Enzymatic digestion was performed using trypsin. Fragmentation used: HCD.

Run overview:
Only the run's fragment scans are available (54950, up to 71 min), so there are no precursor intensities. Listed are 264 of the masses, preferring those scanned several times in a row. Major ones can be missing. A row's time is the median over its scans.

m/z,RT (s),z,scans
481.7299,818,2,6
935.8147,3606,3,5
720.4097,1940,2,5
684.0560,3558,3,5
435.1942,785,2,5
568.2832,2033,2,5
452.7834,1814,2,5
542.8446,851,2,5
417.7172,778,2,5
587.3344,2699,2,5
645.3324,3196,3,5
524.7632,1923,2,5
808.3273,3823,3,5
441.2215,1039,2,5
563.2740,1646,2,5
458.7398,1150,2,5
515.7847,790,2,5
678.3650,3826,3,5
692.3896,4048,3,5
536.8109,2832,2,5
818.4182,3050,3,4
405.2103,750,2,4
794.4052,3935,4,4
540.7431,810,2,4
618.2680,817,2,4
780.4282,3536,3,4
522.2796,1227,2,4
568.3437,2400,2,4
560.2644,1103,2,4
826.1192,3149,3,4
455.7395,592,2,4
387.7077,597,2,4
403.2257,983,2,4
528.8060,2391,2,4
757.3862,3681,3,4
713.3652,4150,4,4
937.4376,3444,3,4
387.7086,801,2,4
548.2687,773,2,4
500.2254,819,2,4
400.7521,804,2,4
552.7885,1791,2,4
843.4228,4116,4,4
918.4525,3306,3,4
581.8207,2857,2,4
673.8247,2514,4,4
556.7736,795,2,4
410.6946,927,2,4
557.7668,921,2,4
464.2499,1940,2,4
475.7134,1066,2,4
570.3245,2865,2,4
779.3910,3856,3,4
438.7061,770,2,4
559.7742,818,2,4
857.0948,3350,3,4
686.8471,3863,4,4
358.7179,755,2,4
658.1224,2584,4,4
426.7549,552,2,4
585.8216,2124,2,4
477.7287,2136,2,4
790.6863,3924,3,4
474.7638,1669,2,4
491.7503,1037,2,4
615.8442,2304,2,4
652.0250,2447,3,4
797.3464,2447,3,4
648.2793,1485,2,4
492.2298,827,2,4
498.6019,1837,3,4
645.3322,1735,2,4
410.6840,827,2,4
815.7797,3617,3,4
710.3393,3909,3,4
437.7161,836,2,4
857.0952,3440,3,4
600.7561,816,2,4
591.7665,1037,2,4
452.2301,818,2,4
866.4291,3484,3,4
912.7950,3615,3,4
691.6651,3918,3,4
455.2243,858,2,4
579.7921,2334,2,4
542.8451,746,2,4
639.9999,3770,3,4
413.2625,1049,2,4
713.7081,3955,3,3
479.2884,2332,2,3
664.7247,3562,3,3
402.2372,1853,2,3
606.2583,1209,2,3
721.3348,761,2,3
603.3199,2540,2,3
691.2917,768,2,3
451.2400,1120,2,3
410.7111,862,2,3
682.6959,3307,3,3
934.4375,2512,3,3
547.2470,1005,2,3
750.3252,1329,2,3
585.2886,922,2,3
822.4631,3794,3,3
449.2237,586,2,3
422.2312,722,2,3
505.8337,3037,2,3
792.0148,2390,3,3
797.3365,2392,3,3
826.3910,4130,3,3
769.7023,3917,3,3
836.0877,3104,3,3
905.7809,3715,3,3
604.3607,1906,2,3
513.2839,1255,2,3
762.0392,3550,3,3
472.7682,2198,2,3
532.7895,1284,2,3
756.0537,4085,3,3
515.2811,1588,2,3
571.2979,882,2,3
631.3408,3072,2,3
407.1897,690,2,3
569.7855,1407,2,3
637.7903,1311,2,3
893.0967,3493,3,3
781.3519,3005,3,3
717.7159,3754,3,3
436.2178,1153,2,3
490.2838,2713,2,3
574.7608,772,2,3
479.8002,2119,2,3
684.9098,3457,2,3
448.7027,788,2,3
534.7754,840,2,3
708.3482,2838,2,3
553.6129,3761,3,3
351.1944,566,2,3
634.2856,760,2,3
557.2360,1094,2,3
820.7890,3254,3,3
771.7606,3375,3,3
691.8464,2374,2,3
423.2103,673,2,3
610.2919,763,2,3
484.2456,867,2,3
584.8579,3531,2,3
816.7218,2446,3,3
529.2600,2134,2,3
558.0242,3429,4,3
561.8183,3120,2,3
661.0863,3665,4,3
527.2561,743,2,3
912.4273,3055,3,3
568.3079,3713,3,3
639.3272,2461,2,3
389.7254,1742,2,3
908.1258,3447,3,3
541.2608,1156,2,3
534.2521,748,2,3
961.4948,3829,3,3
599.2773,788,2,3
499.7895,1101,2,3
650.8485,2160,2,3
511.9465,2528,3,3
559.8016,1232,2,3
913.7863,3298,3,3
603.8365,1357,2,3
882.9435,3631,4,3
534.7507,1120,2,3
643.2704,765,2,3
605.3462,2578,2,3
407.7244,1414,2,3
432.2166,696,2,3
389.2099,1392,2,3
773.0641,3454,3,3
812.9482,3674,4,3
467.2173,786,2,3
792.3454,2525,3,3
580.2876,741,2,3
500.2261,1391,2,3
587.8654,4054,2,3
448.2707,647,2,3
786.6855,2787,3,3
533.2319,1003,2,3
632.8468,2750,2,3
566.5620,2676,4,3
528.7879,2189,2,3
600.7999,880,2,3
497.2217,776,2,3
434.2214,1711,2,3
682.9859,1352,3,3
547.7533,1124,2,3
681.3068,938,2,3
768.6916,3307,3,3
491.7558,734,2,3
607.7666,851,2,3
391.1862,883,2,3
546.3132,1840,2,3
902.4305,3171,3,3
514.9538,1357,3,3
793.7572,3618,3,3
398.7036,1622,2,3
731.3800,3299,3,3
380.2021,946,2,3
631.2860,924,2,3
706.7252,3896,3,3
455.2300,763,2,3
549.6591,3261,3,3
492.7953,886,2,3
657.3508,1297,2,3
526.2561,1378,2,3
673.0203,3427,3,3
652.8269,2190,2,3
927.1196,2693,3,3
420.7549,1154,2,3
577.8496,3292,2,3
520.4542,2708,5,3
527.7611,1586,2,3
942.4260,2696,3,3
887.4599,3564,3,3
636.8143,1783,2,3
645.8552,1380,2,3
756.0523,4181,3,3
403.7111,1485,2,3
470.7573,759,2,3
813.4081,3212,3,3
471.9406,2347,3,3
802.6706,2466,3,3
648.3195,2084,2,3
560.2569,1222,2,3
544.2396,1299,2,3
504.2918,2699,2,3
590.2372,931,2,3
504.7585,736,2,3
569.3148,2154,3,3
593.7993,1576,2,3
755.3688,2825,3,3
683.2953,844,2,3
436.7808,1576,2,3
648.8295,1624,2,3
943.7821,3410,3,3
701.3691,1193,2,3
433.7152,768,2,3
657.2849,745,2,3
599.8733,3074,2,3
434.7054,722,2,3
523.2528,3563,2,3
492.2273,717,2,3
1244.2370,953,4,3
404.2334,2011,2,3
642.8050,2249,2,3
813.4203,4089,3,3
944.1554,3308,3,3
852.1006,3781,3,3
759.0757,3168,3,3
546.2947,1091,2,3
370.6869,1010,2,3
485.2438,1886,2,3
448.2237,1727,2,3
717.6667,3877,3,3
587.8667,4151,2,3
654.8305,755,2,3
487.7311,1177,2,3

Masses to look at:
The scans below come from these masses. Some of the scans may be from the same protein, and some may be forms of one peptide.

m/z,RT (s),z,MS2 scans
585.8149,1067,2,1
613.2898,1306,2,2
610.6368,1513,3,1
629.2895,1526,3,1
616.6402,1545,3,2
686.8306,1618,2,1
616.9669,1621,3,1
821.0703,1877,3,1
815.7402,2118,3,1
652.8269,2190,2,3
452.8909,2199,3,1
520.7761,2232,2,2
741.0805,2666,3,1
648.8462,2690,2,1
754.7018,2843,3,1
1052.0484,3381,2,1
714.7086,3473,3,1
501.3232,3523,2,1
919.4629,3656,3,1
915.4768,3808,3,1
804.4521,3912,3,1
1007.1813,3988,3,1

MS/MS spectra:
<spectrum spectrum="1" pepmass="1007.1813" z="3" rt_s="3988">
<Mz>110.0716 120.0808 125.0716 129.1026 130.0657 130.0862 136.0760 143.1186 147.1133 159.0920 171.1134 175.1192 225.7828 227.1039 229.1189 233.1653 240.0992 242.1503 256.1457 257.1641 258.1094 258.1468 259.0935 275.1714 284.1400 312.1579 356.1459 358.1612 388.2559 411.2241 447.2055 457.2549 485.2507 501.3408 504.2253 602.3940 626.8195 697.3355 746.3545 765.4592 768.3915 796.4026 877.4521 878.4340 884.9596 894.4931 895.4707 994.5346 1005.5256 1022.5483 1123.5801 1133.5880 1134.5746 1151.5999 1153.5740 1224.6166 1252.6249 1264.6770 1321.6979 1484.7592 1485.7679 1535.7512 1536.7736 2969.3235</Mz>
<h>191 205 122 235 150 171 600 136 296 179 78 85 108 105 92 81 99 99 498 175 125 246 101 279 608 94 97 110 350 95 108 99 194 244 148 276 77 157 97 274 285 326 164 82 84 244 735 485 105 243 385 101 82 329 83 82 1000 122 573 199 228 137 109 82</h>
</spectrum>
Call: IFSHPDVVVEEPWYGLEQEYTLLQK (confidence 90%)
What each peak is:
110.0716 → H immonium
120.0808 → F immonium
129.1026 → y1-H2O
130.0862 → y1-NH3
136.0760 → Y immonium
143.1186 → internal GL-CO
147.1133 → y1
159.0920 → W immonium
171.1134 → internal GL
227.1039 → internal EP
229.1189 → internal VE
233.1653 → a2
240.0992 → internal EQ-H2O
242.1503 → internal LQ
256.1457 → internal PW-CO
258.1094 → internal EQ
258.1468 → y2-NH3
259.0935 → internal EE
275.1714 → y2
284.1400 → internal PW
312.1579 → internal PDV
356.1459 → internal EEP
358.1612 → internal VEE
388.2559 → y3
411.2241 → internal PDVV
447.2055 → internal PWY
457.2549 → a4
485.2507 → b4
501.3408 → y4
504.2253 → internal PWYG
602.3940 → y5
626.8195 → b11 2+
697.3355 → b6
746.3545 → internal PWYGLE
765.4592 → y6
768.3915 → b13 2+
796.4026 → b7
877.4521 → b8-H2O
878.4340 → b15 2+
894.4931 → y7
895.4707 → b8
994.5346 → b9
1005.5256 → y8-NH3
1022.5483 → y8
1123.5801 → b10
1133.5880 → y9-H2O
1134.5746 → y9-NH3
1151.5999 → y9
1153.5740 → y19-NH3 2+
1252.6249 → b11
1264.6770 → y10
1321.6979 → y11
1484.7592 → y12
1485.7679 → y12 M+1
1535.7512 → b13

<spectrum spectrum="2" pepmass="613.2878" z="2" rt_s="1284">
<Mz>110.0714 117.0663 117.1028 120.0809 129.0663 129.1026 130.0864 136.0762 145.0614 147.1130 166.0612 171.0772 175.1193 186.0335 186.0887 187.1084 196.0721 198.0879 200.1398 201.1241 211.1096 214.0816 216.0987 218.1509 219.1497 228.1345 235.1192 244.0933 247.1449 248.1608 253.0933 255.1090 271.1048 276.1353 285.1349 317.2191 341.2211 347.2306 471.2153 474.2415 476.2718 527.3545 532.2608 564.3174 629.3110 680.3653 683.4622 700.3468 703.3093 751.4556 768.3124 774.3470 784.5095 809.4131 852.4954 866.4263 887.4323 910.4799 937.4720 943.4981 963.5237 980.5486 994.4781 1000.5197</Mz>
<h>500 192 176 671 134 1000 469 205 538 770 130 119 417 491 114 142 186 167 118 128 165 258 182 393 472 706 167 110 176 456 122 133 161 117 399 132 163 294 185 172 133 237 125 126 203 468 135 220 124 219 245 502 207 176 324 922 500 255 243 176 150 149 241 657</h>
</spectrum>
Call: GSSGAGEGFEVTK (confidence 99%)
What each peak is:
117.0663 → a2
120.0809 → F immonium
129.1026 → y1-H2O
130.0864 → y1-NH3
145.0614 → b2
147.1130 → y1
186.0887 → internal GAG
198.0879 → internal SGA-H2O
214.0816 → b3-H2O
216.0987 → internal SGA
244.0933 → internal GEG
248.1608 → y2
271.1048 → b4-H2O
347.2306 → y3
476.2718 → y4
532.2608 → y11-H2O 2+
680.3653 → y6
809.4131 → y7
866.4263 → y8
937.4720 → y9
994.4781 → y10

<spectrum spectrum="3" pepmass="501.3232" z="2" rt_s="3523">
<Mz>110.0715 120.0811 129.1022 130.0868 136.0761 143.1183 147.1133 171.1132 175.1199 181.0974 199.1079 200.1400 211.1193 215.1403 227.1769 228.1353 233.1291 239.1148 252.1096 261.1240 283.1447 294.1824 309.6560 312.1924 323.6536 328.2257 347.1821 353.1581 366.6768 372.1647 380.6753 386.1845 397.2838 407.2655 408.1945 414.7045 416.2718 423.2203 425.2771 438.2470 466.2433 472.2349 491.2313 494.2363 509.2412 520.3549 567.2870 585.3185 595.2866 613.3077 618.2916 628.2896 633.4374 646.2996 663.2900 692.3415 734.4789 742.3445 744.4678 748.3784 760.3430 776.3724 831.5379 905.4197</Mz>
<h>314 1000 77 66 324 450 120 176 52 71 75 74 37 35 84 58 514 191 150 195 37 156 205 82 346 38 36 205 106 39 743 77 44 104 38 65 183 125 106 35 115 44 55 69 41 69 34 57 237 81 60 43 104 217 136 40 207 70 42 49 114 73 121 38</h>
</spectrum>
Call: GLPTLILFK (confidence 99%)
What each peak is:
120.0811 → F immonium
129.1022 → y1-H2O
130.0868 → y1-NH3
143.1183 → a2
147.1133 → y1
171.1132 → b2
294.1824 → y2
312.1924 → internal LPT
328.2257 → internal TLI
407.2655 → y3
416.2718 → y7 2+
425.2771 → internal LPTL
520.3549 → y4
633.4374 → y5
734.4789 → y6
831.5379 → y7

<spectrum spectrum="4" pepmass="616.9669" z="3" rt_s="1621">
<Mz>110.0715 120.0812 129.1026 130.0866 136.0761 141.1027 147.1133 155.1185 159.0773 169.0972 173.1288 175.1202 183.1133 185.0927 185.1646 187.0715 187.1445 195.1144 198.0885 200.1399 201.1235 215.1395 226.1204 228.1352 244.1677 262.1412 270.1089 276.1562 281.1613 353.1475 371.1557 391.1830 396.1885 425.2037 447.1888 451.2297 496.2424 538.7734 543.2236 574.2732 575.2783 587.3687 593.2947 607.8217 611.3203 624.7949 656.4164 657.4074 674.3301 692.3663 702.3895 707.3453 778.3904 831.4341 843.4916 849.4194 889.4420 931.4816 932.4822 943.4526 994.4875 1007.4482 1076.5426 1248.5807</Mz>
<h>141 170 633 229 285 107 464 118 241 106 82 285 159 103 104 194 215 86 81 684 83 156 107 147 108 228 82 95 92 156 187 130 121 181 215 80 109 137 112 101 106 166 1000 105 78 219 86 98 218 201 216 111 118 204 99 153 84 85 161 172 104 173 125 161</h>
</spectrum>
Call: DATTIVGDGSTQ(deam)DAVNKR (confidence 99%)
What each peak is:
159.0773 → a2
175.1202 → y1
187.0715 → b2
270.1089 → b3-H2O
371.1557 → b4-H2O
538.7734 → y10 2+
587.3687 → y5
624.7949 → y12 2+
674.3301 → y13 2+
702.3895 → y6
831.4341 → y7
932.4822 → y8
1076.5426 → y10
1248.5807 → y12

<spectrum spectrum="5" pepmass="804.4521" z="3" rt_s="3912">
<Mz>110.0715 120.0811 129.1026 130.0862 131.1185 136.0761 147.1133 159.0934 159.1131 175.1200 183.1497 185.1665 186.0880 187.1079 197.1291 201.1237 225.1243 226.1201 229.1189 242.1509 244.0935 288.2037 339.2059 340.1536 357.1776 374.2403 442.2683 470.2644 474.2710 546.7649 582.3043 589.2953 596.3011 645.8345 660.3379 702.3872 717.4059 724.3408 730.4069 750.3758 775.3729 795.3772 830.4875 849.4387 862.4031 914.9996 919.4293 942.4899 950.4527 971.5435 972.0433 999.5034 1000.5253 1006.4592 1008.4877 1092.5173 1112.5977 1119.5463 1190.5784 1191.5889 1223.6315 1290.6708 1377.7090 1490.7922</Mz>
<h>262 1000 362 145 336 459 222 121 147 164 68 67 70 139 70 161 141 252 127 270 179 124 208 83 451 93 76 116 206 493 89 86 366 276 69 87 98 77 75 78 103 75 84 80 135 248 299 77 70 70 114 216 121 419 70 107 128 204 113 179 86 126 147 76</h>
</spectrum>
Call: LQDILPQIIHQLGPDNLENLK (confidence 99%)
What each peak is:
110.0715 → H immonium
129.1026 → y1-H2O
130.0862 → y1-NH3
147.1133 → y1
225.1243 → b2-NH3
242.1509 → b2
339.2059 → internal LPQ
340.1536 → b3-NH3
357.1776 → b3
374.2403 → y3
442.2683 → a4
470.2644 → b4
717.4059 → internal PQIIHQ
730.4069 → y6
914.9996 → y16 2+
942.4899 → y8
971.5435 → y17 2+
972.0433 → y17 2+ M+1
999.5034 → y9
1112.5977 → y10
1223.6315 → y11-NH3
1377.7090 → y12
1490.7922 → y13
Apparently also in the isolation window: LTGHGHFVQDVVISSDGQFALSGSWDGELR, 4+, precursor 804.40. Ions: y1 175.1200, y2 288.2037, y4 474.2710, y5 589.2953, y6 775.3729, b8 849.4387, y7 862.4031, y8 919.4293, y9 1006.4592, b10 1092.5173, y10 1119.5463, y11 1190.5784, b11 1191.5889

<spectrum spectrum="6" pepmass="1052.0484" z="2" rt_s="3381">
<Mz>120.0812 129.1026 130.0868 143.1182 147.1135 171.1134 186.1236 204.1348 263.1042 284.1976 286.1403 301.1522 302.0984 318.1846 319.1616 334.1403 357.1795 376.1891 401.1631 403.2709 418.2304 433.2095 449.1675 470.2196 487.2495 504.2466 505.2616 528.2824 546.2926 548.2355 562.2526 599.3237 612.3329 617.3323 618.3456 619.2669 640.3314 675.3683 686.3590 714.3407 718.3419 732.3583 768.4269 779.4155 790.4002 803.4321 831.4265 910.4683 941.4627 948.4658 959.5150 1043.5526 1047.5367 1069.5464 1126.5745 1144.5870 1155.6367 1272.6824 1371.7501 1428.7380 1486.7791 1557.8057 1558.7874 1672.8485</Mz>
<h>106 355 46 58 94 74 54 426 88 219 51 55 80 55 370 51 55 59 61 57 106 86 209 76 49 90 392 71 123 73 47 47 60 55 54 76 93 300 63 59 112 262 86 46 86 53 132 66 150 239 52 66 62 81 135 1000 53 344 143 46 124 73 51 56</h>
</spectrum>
Call: LGIFDADVKPVGTDGISVDGK (confidence 99%)
What each peak is:
120.0812 → F immonium
129.1026 → y1-H2O
130.0868 → y1-NH3
143.1182 → a2
147.1135 → y1
171.1134 → b2
186.1236 → y2-H2O
204.1348 → y2
263.1042 → internal FD
284.1976 → b3
286.1403 → internal ADV
301.1522 → y3-H2O
302.0984 → internal DAD
318.1846 → internal GIF
319.1616 → y3
334.1403 → internal FDA
376.1891 → internal IFD
418.2304 → y4
433.2095 → internal GIFD
449.1675 → internal FDAD
487.2495 → y5-H2O
505.2616 → y5
528.2824 → b5-H2O
546.2926 → b5
599.3237 → b6-H2O
617.3323 → b6
618.3456 → y6
675.3683 → y7
714.3407 → b7-H2O
732.3583 → b7
779.4155 → y16 2+
790.4002 → y8
803.4321 → a8
831.4265 → b8
910.4683 → y18 2+
948.4658 → y10
959.5150 → b9
1047.5367 → y11
1126.5745 → y12-H2O
1144.5870 → y12
1155.6367 → b11
1272.6824 → y13
1371.7501 → y14
1428.7380 → b14
1486.7791 → y15
1557.8057 → y16
1672.8485 → y17

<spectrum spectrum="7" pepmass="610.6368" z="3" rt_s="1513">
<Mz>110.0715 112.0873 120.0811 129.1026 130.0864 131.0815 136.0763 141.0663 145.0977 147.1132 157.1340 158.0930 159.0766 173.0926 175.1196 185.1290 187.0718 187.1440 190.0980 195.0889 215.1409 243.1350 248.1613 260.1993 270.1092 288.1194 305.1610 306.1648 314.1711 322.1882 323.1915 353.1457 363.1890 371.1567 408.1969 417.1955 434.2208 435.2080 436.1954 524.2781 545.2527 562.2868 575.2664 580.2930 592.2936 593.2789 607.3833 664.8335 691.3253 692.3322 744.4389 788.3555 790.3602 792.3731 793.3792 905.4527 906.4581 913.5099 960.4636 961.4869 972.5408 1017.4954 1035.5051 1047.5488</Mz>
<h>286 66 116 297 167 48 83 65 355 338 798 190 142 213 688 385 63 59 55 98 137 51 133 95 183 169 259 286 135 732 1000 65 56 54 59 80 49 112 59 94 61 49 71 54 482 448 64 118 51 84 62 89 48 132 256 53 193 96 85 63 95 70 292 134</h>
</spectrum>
Call: DATTIVGD(-h2o)GSTQDAVNKR (confidence 10%) / DATTIVGDGSTQD(-h2o)AVNKR (confidence 5%) / DATT(-h2o)IVGDGSTQDAVNKR (confidence 5%) / DATTIVGDGST(-h2o)QDAVNKR (confidence 5%)
These differ only in where the modification sits.
What each peak is, taking the likeliest candidate:
112.0873 → R-NH3 immonium
158.0930 → y1-NH3
159.0766 → a2
175.1196 → y1
187.0718 → b2
270.1092 → b3-H2O
288.1194 → b3
371.1567 → b4-H2O
664.8335 → y13 2+

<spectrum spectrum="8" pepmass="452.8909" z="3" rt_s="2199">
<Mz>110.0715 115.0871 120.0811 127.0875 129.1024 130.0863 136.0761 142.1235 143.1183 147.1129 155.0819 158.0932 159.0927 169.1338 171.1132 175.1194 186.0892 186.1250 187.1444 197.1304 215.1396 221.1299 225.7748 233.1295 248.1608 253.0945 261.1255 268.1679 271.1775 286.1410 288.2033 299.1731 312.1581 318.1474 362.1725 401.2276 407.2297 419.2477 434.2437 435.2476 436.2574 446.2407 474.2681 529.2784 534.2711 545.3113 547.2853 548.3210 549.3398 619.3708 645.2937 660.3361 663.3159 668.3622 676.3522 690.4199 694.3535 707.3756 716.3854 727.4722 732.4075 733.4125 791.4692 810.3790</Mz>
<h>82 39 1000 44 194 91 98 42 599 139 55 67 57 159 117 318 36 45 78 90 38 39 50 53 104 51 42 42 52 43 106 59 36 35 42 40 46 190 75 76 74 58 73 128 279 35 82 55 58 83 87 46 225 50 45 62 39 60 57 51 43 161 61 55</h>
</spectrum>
Call: KGPYTFEDMIR (confidence 99%)
What each peak is:
120.0811 → F immonium
127.0875 → internal GP-CO
136.0761 → Y immonium
155.0819 → internal GP
158.0932 → y1-NH3
175.1194 → y1
186.1250 → b2
233.1295 → internal PY-CO
261.1255 → internal PY
271.1775 → y2-NH3
288.2033 → y2
318.1474 → internal GPY
362.1725 → internal PYT
419.2477 → y3
446.2407 → b4
529.2784 → b5-H2O
534.2711 → y4
547.2853 → b5
645.2937 → y5-H2O
663.3159 → y5
676.3522 → b6-H2O
694.3535 → b6
810.3790 → y6

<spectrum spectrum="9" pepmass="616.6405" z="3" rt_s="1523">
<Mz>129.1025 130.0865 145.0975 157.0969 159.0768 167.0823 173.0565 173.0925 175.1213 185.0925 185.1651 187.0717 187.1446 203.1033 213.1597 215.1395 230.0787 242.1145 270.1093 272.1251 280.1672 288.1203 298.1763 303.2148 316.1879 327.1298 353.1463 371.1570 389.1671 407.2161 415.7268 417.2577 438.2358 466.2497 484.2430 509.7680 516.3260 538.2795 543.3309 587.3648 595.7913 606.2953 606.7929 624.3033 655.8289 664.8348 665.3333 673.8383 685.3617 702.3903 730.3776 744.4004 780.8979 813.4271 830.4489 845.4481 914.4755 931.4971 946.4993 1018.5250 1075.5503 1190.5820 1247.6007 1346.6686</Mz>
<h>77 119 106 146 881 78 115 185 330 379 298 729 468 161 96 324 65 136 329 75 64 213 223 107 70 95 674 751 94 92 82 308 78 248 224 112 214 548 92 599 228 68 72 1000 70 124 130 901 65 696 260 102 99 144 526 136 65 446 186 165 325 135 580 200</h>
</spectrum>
Compared with scan 4, this peptide measures about 0.98 Da lighter. Recurring here: scan 4's b2, y1, y5 and y6. Shifted by that mass, divided by the ion's charge: scan 4's y7 to 830.4489, y8 to 931.4971, y10 to 1075.5503, y10 2+ to 538.2795, y12 to 1247.6007.
Call: DATTIVGDGSTQDAVNKR (confidence 99%)
What each peak is:
129.1025 → internal VG-CO
145.0975 → internal AT-CO
157.0969 → internal VG
159.0768 → a2
173.0565 → internal GD
173.0925 → internal AT
175.1213 → y1
185.0925 → internal TT-H2O
185.1651 → internal IV-CO
187.0717 → b2
187.1446 → internal TI-CO
203.1033 → internal TT
213.1597 → internal IV
215.1395 → internal TI
230.0787 → internal GDG
270.1093 → b3-H2O
272.1251 → internal VGD
288.1203 → b3
298.1763 → internal TTI-H2O
303.2148 → y2
316.1879 → internal TTI
371.1570 → b4-H2O
389.1671 → b4
407.2161 → y7-NH3 2+
415.7268 → y7 2+
417.2577 → y3
466.2497 → y8 2+
484.2430 → b5-H2O
509.7680 → y9 2+
516.3260 → y4
538.2795 → y10 2+
587.3648 → y5
595.7913 → y11 2+
624.3033 → y12 2+
664.8348 → y13-H2O 2+
665.3333 → y13-H2O 2+ M+1
673.8383 → y13 2+
685.3617 → y6-NH3
702.3903 → y6
730.3776 → y14 2+
780.8979 → y15 2+
813.4271 → y7-NH3
830.4489 → y7
914.4755 → y8-NH3
931.4971 → y8
1018.5250 → y9
1075.5503 → y10
1190.5820 → y11
1247.6007 → y12
1346.6686 → y13

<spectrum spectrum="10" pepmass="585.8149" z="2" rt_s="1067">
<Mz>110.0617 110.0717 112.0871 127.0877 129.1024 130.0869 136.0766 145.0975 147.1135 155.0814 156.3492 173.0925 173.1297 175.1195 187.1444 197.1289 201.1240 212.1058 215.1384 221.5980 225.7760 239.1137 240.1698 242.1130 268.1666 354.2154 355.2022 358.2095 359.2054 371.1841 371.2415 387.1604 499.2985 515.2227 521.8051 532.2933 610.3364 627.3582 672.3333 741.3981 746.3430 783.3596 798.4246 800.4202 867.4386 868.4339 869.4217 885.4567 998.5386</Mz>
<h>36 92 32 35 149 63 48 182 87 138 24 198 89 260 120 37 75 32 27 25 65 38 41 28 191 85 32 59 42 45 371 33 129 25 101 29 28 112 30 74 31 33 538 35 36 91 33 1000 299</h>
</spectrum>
Call: ATLSGNQQPVR (confidence 99%)
What each peak is:
112.0871 → R-NH3 immonium
145.0975 → a2
155.0814 → b2-H2O
173.0925 → b2
173.1297 → internal LS-CO
175.1195 → y1
187.1444 → internal TL-CO
197.1289 → internal PV
201.1240 → internal LS
215.1384 → internal TL
268.1666 → b3-H2O
354.2154 → y3-NH3
355.2022 → b4-H2O
371.2415 → y3
387.1604 → internal SGNQ
499.2985 → y4
610.3364 → y5-NH3
627.3582 → y5
672.3333 → b7
741.3981 → y6
783.3596 → b8-NH3
798.4246 → y7
867.4386 → y8-H2O
868.4339 → y8-NH3
885.4567 → y8
998.5386 → y9

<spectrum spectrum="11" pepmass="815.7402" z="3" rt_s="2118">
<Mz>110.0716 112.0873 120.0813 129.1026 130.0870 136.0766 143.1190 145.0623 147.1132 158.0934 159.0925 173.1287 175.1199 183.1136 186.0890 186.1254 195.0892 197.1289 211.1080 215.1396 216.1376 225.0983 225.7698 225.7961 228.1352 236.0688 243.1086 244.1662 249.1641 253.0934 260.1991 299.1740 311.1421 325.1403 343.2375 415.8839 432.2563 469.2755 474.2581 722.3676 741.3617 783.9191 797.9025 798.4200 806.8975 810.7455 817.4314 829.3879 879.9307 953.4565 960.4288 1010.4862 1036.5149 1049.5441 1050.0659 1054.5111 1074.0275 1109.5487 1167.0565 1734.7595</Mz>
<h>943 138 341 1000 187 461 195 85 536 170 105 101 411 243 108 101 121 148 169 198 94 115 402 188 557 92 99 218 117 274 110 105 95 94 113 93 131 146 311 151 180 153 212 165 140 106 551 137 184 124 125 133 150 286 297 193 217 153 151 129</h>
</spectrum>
Call: INAGANFYIVGRDPAGMSHPTEK (confidence 90%)
What each peak is:
110.0716 → H immonium
112.0873 → R-NH3 immonium
120.0813 → F immonium
129.1026 → y1-H2O
130.0870 → y1-NH3
136.0766 → Y immonium
147.1132 → y1
211.1080 → b2-NH3
228.1352 → b2
243.1086 → internal NAG
299.1740 → b3
474.2581 → y4
741.3617 → y14 2+
797.9025 → y15 2+
829.3879 → y7
1036.5149 → y19-H2O 2+
1054.5111 → y10
1074.0275 → y20 2+
1109.5487 → y21 2+

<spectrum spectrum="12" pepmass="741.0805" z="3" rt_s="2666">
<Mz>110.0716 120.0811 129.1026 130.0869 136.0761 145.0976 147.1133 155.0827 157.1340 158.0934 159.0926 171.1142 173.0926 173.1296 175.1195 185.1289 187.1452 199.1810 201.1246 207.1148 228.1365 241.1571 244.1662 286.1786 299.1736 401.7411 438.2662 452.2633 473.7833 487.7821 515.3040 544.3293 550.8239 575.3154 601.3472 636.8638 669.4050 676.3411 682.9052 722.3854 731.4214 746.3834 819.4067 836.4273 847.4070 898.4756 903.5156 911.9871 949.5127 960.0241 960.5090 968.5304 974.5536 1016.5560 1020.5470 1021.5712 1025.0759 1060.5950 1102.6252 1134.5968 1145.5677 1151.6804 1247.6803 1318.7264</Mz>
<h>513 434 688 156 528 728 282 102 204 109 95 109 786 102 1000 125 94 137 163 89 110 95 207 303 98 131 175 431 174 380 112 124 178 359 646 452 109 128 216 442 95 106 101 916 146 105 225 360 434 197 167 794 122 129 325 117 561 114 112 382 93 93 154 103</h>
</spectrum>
Call: TAILNRPHALNALNFSVVDR (confidence 99%)
What each peak is:
110.0716 → H immonium
120.0811 → F immonium
145.0976 → a2
155.0827 → b2-H2O
157.1340 → internal AI-CO
158.0934 → y1-NH3
173.0926 → b2
175.1195 → y1
185.1289 → internal AI
228.1365 → internal LN
286.1786 → b3
299.1736 → internal ALN
452.2633 → b8 2+
487.7821 → b9 2+
544.3293 → b10 2+
575.3154 → y5
601.3472 → b11 2+
636.8638 → b12 2+
669.4050 → b6
722.3854 → y6
819.4067 → y7-NH3
836.4273 → y7
903.5156 → b8
911.9871 → y16 2+
949.5127 → y8
960.0241 → y17-NH3 2+
968.5304 → y17 2+
974.5536 → b9
1016.5560 → y18-NH3 2+
1020.5470 → y9
1025.0759 → y18 2+
1060.5950 → y19 2+
1134.5968 → y10
1247.6803 → y11
1318.7264 → y12

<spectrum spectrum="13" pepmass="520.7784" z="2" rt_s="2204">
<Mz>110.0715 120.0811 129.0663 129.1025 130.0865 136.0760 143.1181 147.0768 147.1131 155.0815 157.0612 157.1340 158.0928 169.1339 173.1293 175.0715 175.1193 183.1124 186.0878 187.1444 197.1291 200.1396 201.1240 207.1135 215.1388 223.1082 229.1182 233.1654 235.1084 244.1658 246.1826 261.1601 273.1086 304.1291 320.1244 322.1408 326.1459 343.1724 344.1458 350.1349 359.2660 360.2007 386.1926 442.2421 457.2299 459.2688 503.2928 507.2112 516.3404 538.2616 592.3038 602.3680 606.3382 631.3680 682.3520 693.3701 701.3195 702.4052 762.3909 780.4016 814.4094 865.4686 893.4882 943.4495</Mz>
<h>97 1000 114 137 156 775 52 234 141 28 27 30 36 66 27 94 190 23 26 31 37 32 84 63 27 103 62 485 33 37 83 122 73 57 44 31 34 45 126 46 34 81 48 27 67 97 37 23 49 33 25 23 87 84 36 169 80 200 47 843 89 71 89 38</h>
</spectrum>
Call: FLSSFVGQR (confidence 99%)
What each peak is:
120.0811 → F immonium
147.0768 → internal SS-CO
157.0612 → internal SS-H2O
158.0928 → y1-NH3
173.1293 → internal LS-CO
175.0715 → internal SS
175.1193 → y1
183.1124 → internal LS-H2O
186.0878 → internal GQ
201.1240 → internal LS
207.1135 → internal SF-CO
233.1654 → a2
235.1084 → internal SF
261.1601 → b2
304.1291 → internal SSF-H2O
322.1408 → internal SSF
343.1724 → y3-NH3
360.2007 → y3
442.2421 → y4-NH3
459.2688 → y4
606.3382 → y5
693.3701 → y6
762.3909 → y7-H2O
780.4016 → y7
893.4882 → y8

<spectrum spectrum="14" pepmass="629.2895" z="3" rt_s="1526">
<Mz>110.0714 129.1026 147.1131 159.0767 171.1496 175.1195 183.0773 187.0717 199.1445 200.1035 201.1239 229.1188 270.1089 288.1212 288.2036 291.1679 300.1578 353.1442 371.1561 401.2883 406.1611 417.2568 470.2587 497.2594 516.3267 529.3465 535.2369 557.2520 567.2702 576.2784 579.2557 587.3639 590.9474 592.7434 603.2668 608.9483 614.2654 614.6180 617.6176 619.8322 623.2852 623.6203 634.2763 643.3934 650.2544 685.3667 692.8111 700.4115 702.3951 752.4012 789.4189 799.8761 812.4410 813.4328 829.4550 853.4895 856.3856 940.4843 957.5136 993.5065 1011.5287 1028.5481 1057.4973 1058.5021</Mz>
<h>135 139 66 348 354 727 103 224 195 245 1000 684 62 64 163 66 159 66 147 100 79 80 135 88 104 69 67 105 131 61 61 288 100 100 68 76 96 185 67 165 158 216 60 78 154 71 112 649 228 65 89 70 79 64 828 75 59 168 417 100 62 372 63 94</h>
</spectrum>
Call: DATTIVGDGSTQDAVNKR plus a calcium ion in place of two protons (+37.947 Da), site not determined (confidence 40%)
What each peak is:
159.0767 → a2
175.1195 → y1
187.0717 → b2
270.1089 → b3-H2O
288.1212 → b3
371.1561 → b4-H2O
417.2568 → y3
516.3267 → y4
567.2702 → y16 3+
587.3639 → y5
590.9474 → y17 3+
623.2852 → prec-H2O 3+
623.6203 → prec-NH3 3+
634.2763 → y12-H2O 2+
685.3667 → y6-NH3
692.8111 → y13 2+
702.3951 → y6
799.8761 → y15 2+
812.4410 → y7-H2O
813.4328 → y7-NH3
856.3856 → b17 2+

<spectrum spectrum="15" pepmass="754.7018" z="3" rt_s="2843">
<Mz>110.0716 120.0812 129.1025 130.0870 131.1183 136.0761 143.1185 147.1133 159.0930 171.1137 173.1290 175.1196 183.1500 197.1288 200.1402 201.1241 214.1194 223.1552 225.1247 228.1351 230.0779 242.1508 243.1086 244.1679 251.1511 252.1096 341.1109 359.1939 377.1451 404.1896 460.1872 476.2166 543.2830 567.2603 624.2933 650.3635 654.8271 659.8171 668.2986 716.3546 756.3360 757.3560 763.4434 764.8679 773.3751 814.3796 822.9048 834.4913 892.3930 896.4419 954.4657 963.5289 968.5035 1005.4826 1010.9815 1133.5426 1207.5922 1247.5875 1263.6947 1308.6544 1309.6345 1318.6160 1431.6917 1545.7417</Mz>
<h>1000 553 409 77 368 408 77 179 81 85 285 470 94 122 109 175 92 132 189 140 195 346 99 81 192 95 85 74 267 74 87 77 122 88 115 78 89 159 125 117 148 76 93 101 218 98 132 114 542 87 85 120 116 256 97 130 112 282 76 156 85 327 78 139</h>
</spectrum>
Call: IQNDFVNLANQLHSTYNDR (confidence 99%)
What each peak is:
110.0716 → H immonium
120.0812 → F immonium
136.0761 → Y immonium
175.1196 → y1
200.1402 → internal NL-CO
214.1194 → internal VN
223.1552 → internal LH-CO
225.1247 → b2-NH3
228.1351 → internal NL
230.0779 → internal ND
242.1508 → b2
243.1086 → internal QN
251.1511 → internal LH
377.1451 → internal NDF
404.1896 → y3
476.2166 → internal NDFV
567.2603 → y4
624.2933 → y10 2+
659.8171 → y11 2+
668.2986 → y5
716.3546 → y12 2+
764.8679 → y13-NH3 2+
773.3751 → y13 2+
814.3796 → b7-NH3
822.9048 → y14 2+
892.3930 → y7
896.4419 → y15 2+
1005.4826 → y8
1010.9815 → y17 2+
1133.5426 → y9
1247.5875 → y10
1318.6160 → y11
1431.6917 → y12
1545.7417 → y13

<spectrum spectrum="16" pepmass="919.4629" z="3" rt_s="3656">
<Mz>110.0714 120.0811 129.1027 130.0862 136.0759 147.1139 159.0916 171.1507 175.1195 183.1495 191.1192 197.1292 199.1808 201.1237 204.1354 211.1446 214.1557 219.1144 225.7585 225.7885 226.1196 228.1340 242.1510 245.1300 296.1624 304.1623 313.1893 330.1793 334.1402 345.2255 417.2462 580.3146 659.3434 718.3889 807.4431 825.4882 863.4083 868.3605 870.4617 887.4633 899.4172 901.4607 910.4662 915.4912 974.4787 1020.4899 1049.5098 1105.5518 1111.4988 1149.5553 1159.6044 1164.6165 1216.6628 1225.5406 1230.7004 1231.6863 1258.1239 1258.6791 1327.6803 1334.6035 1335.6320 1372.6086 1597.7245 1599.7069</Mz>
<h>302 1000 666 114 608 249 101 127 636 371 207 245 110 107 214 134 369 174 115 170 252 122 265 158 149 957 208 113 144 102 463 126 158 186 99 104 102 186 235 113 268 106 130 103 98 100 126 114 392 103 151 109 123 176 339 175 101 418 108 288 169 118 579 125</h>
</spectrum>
Call: QLAFSGILSNKPQFNPDFYNWNR (confidence 90%)
What each peak is:
120.0811 → F immonium
136.0759 → Y immonium
159.0916 → W immonium
175.1195 → y1
214.1557 → a2
242.1510 → b2
296.1624 → b3-NH3
313.1893 → b3
330.1793 → internal SNK
863.4083 → y13 2+
899.4172 → y6
1020.4899 → y16 2+
1105.5518 → y18 2+
1111.4988 → y8
1225.5406 → y9
1258.1239 → y21 2+
1372.6086 → y10
1597.7245 → y12

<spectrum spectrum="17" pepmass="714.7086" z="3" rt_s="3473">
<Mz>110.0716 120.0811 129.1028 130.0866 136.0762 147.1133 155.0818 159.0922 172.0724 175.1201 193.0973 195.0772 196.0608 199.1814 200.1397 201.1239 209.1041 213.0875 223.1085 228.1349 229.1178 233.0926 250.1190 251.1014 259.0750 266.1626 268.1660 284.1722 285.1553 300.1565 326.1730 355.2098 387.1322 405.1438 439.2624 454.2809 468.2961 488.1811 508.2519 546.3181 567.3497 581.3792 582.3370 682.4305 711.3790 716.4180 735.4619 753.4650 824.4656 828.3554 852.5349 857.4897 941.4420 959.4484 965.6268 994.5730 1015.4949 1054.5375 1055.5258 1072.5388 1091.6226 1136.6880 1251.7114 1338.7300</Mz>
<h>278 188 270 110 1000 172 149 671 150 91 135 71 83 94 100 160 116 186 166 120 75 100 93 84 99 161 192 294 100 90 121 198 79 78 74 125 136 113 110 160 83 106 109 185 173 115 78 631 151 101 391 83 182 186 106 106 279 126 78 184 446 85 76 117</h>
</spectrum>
Call: YSSEATLADLPGLIEGAHLGK (confidence 90%)
What each peak is:
110.0716 → H immonium
129.1028 → y1-H2O
130.0866 → y1-NH3
136.0762 → Y immonium
147.1133 → y1
223.1085 → a2
233.0926 → b2-H2O
251.1014 → b2
268.1660 → internal LPG
300.1565 → internal LAD
326.1730 → internal DLP
454.2809 → y4
546.3181 → y11 2+
582.3370 → y6
711.3790 → y7
824.4656 → y8
994.5730 → y10
1091.6226 → y11
Apparently also in the isolation window: EM(ox)QTKPDLIIGNYSDGNLVATLLAHK, 4+, precursor 715.12. Ions: y2 284.1722, y3 355.2098, b3 405.1438, y4 468.2961, y5 581.3792, y6 682.4305, y7 753.4650, y8 852.5349, b8 959.4484, b9 1072.5388, y11 1136.6880, y12 1251.7114

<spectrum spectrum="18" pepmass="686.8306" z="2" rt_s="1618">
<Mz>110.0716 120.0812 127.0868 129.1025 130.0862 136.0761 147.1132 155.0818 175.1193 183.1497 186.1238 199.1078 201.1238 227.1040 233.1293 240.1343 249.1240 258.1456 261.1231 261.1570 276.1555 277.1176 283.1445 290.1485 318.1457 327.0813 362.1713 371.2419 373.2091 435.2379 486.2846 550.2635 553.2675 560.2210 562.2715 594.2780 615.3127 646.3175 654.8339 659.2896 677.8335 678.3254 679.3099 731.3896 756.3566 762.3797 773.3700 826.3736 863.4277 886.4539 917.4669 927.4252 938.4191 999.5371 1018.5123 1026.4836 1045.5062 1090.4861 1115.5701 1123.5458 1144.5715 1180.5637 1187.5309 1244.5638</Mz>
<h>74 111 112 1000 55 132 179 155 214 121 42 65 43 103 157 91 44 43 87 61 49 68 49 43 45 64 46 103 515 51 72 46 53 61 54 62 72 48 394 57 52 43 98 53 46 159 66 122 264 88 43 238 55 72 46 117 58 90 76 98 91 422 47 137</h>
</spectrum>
Relative to scan 8, the neutral mass is about 16.00 Da heavier. Recurring here: that scan's b2 and y1. Shifted by that mass: scan 8's y3 to 435.2379, y4 to 550.2635, y5 to 679.3099, y6 to 826.3736.
Call: KGPYTFEDM(ox)IR (confidence 99%)
What each peak is:
120.0812 → F immonium
136.0761 → Y immonium
175.1193 → y1
186.1238 → b2
318.1457 → internal GPY
362.1713 → internal PYT
371.2419 → y3-CH4SO
435.2379 → y3
550.2635 → y4
562.2715 → y9-CH4SO 2+
594.2780 → y9 2+
615.3127 → y5-CH4SO
654.8339 → prec-CH4SO 2+
677.8335 → prec-H2O 2+
678.3254 → prec-NH3 2+
679.3099 → y5
762.3797 → y6-CH4SO
826.3736 → y6
863.4277 → y7-CH4SO
927.4252 → y7
938.4191 → b8
1026.4836 → y8-CH4SO
1090.4861 → y8
1123.5458 → y9-CH4SO
1180.5637 → y10-CH4SO
1187.5309 → y9
1244.5638 → y10
Apparently also in the isolation window: KVVTEDDIVPEK, 2+, precursor 686.37. Ions: y1 147.1132, y2 276.1555, y3 373.2091, b9 999.5371, y9 1045.5062, y10 1144.5715

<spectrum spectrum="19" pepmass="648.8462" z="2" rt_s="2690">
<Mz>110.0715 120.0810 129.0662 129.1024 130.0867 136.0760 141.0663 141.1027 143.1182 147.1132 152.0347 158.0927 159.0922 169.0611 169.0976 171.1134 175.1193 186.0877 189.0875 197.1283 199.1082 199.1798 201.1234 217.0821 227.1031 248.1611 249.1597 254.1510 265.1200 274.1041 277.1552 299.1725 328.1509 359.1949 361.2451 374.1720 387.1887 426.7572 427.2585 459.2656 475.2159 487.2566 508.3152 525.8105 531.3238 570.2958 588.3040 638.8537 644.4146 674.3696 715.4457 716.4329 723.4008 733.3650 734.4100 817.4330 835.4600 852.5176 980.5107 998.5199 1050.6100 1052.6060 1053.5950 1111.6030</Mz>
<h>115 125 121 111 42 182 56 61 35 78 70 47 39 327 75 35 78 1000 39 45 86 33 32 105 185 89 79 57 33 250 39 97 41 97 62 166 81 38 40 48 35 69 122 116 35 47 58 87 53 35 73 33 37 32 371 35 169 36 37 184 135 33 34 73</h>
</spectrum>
Call: GQIYTPEFLTK (confidence 99%)
What each peak is:
120.0810 → F immonium
129.1024 → y1-H2O
130.0867 → y1-NH3
136.0760 → Y immonium
147.1132 → y1
158.0927 → a2
169.0611 → b2-NH3
171.1134 → internal TP-CO
186.0877 → b2
199.1082 → internal TP
227.1031 → internal PE
248.1611 → y2
249.1597 → internal IY-CO
265.1200 → internal YT
277.1552 → internal IY
299.1725 → b3
328.1509 → internal TPE
359.1949 → y6-NH3 2+
361.2451 → y3
374.1720 → internal PEF
487.2566 → internal PEFL
508.3152 → y4
588.3040 → internal PEFLT
734.4100 → y6
835.4600 → y7
980.5107 → y8-H2O
998.5199 → y8
1111.6030 → y9
Apparently also in the isolation window: SEGLIPAPEPTHAIAATIR, 3+, precursor 648.69. Ions: y1 175.1193, b2 217.0821, b3 274.1041, b4 387.1887, y5 531.3238, y6 644.4146, y7 715.4457, y10 1050.6100

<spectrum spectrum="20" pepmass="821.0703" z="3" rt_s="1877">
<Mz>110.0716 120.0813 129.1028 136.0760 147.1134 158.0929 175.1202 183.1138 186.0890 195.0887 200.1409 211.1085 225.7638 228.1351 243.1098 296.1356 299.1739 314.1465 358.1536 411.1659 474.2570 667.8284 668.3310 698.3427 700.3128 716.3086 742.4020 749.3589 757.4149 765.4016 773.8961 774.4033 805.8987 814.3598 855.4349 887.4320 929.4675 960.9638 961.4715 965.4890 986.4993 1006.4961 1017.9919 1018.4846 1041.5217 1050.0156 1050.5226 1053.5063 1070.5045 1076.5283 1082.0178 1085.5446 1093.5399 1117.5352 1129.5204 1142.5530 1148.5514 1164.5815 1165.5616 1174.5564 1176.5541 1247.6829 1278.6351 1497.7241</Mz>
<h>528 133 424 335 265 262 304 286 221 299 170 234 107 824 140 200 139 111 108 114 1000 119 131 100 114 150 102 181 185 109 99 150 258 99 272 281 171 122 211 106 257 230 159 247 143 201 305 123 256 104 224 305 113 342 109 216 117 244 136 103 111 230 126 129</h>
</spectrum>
Compared with scan 11, this peptide measures about 15.99 Da heavier. Shared peaks include scan 11's b2, b3, y1 and y4. Moved by the same mass, divided by the ion's charge: that scan's y10 to 1070.5045, y14 2+ to 749.3589, y15 2+ to 805.8987, y20 2+ to 1082.0178, y21 2+ to 1117.5352.
Call: INAGANFYIVGRDPAGM(ox)SHPTEK (confidence 99%)
What each peak is:
110.0716 → H immonium
120.0813 → F immonium
129.1028 → y1-H2O
136.0760 → Y immonium
147.1134 → y1
158.0929 → internal NA-CO
186.0890 → internal NA
200.1409 → a2
211.1085 → b2-NH3
228.1351 → b2
243.1098 → internal NAG
299.1739 → b3
314.1465 → internal NAGA
474.2570 → y4
698.3427 → y6
749.3589 → y14 2+
805.8987 → y15 2+
855.4349 → y16-CH4SO 2+
887.4320 → y16 2+
960.9638 → y17 2+
961.4715 → y17 2+ M+1
1006.4961 → y10-CH4SO
1017.9919 → y18 2+
1018.4846 → y18 2+ M+1
1050.0156 → y20-CH4SO 2+
1050.5226 → y20-CH4SO 2+ M+1
1053.5063 → y19 2+
1070.5045 → y10
1082.0178 → y20 2+
1085.5446 → y21-CH4SO 2+
1093.5399 → b21 2+
1117.5352 → y21 2+
1142.5530 → y22-CH4SO 2+
1165.5616 → y22-H2O 2+
1174.5564 → y22 2+
1497.7241 → y14

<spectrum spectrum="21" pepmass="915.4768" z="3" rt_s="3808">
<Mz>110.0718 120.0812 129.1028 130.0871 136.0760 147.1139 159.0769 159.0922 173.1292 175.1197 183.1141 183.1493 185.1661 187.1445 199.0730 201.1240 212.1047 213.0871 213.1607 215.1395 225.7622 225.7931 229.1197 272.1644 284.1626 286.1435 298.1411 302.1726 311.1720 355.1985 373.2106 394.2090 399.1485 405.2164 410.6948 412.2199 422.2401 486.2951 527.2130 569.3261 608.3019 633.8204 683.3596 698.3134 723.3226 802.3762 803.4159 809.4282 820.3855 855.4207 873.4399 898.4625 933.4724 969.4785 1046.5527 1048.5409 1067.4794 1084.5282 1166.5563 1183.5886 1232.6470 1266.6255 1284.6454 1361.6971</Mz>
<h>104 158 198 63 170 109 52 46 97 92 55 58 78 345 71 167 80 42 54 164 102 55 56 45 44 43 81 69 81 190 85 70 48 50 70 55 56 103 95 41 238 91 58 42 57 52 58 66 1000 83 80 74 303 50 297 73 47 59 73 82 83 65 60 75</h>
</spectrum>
Call: TISALTDGNPNVTVESVILPDGEQFK (confidence 90%)
What each peak is:
120.0812 → F immonium
129.1028 → y1-H2O
130.0871 → y1-NH3
147.1139 → y1
159.0769 → internal SA
173.1292 → internal IS-CO
183.1141 → internal IS-H2O
185.1661 → internal VI-CO
187.1445 → a2
201.1240 → internal IS
212.1047 → internal NP
213.0871 → internal PD
213.1607 → internal VI
215.1395 → b2
229.1197 → internal VE
284.1626 → b3-H2O
302.1726 → b3
311.1720 → internal PNV
355.1985 → b4-H2O
373.2106 → b4
399.1485 → internal PDGE
405.2164 → y3-NH3
410.6948 → y7 2+
412.2199 → internal PNVT
422.2401 → y3
486.2951 → b5
527.2130 → internal PDGEQ
569.3261 → b6-H2O
608.3019 → y5
723.3226 → y6
802.3762 → y7-H2O
820.3855 → y7
855.4207 → b9-H2O
873.4399 → b9
933.4724 → y8
1046.5527 → y9
1067.4794 → b11-NH3
1084.5282 → b11
1166.5563 → b12-NH3
1183.5886 → b12
1232.6470 → y11
1266.6255 → b13-H2O
1284.6454 → b13
1361.6971 → y12

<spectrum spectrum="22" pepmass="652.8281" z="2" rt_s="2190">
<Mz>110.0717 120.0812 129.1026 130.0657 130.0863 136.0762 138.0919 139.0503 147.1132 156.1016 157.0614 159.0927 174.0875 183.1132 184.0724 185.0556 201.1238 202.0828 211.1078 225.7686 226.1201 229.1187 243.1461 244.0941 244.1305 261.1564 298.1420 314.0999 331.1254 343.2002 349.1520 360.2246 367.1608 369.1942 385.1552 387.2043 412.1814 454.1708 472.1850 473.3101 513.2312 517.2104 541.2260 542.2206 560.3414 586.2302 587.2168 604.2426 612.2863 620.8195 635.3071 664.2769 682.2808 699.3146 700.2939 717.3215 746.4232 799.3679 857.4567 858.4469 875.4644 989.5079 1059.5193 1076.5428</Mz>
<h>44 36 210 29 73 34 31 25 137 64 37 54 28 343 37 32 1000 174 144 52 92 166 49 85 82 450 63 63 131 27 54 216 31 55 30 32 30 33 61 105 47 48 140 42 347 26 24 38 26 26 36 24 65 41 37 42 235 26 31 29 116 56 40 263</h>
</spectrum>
Call: EVSNEWSLVNK (confidence 99%)
What each peak is:
129.1026 → y1-H2O
130.0863 → y1-NH3
147.1132 → y1
159.0927 → W immonium
174.0875 → internal SN-CO
184.0724 → internal SN-H2O
201.1238 → a2
202.0828 → internal SN
211.1078 → b2-H2O
229.1187 → b2
243.1461 → y2-H2O
244.0941 → internal NE
244.1305 → y2-NH3
261.1564 → y2
298.1420 → b3-H2O
331.1254 → internal SNE
343.2002 → y3-NH3
360.2246 → y3
369.1942 → internal WSL-H2O
387.2043 → internal WSL
412.1814 → b4-H2O
473.3101 → y4
541.2260 → b5-H2O
560.3414 → y5
746.4232 → y6
857.4567 → y7-H2O
875.4644 → y7
989.5079 → y8
1059.5193 → y9-NH3
1076.5428 → y9

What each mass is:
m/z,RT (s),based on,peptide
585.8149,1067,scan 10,ATLSGNQQPVR
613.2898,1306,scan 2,GSSGAGEGFEVTK
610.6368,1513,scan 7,DATTIVGD(-h2o)GSTQDAVNKR (only a guess)
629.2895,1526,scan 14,DATTIVGDGSTQDAVNKR with a calcium ion in place of two protons (+37.947 Da) (unlocalised) (only a guess)
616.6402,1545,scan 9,DATTIVGDGSTQDAVNKR
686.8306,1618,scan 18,KGPYTFEDM(ox)IR
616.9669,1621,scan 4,DATTIVGDGSTQ(deam)DAVNKR
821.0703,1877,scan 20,INAGANFYIVGRDPAGM(ox)SHPTEK
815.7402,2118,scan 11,INAGANFYIVGRDPAGMSHPTEK
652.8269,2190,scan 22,EVSNEWSLVNK
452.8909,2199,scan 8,KGPYTFEDMIR
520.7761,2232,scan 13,FLSSFVGQR
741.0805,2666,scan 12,TAILNRPHALNALNFSVVDR
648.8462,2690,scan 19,GQIYTPEFLTK
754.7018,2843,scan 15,IQNDFVNLANQLHSTYNDR
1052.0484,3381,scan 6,LGIFDADVKPVGTDGISVDGK
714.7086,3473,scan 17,YSSEATLADLPGLIEGAHLGK
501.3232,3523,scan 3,GLPTLILFK
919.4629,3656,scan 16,QLAFSGILSNKPQFNPDFYNWNR
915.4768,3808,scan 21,TISALTDGNPNVTVESVILPDGEQFK
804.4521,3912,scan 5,LQDILPQIIHQLGPDNLENLK
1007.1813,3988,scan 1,IFSHPDVVVEEPWYGLEQEYTLLQK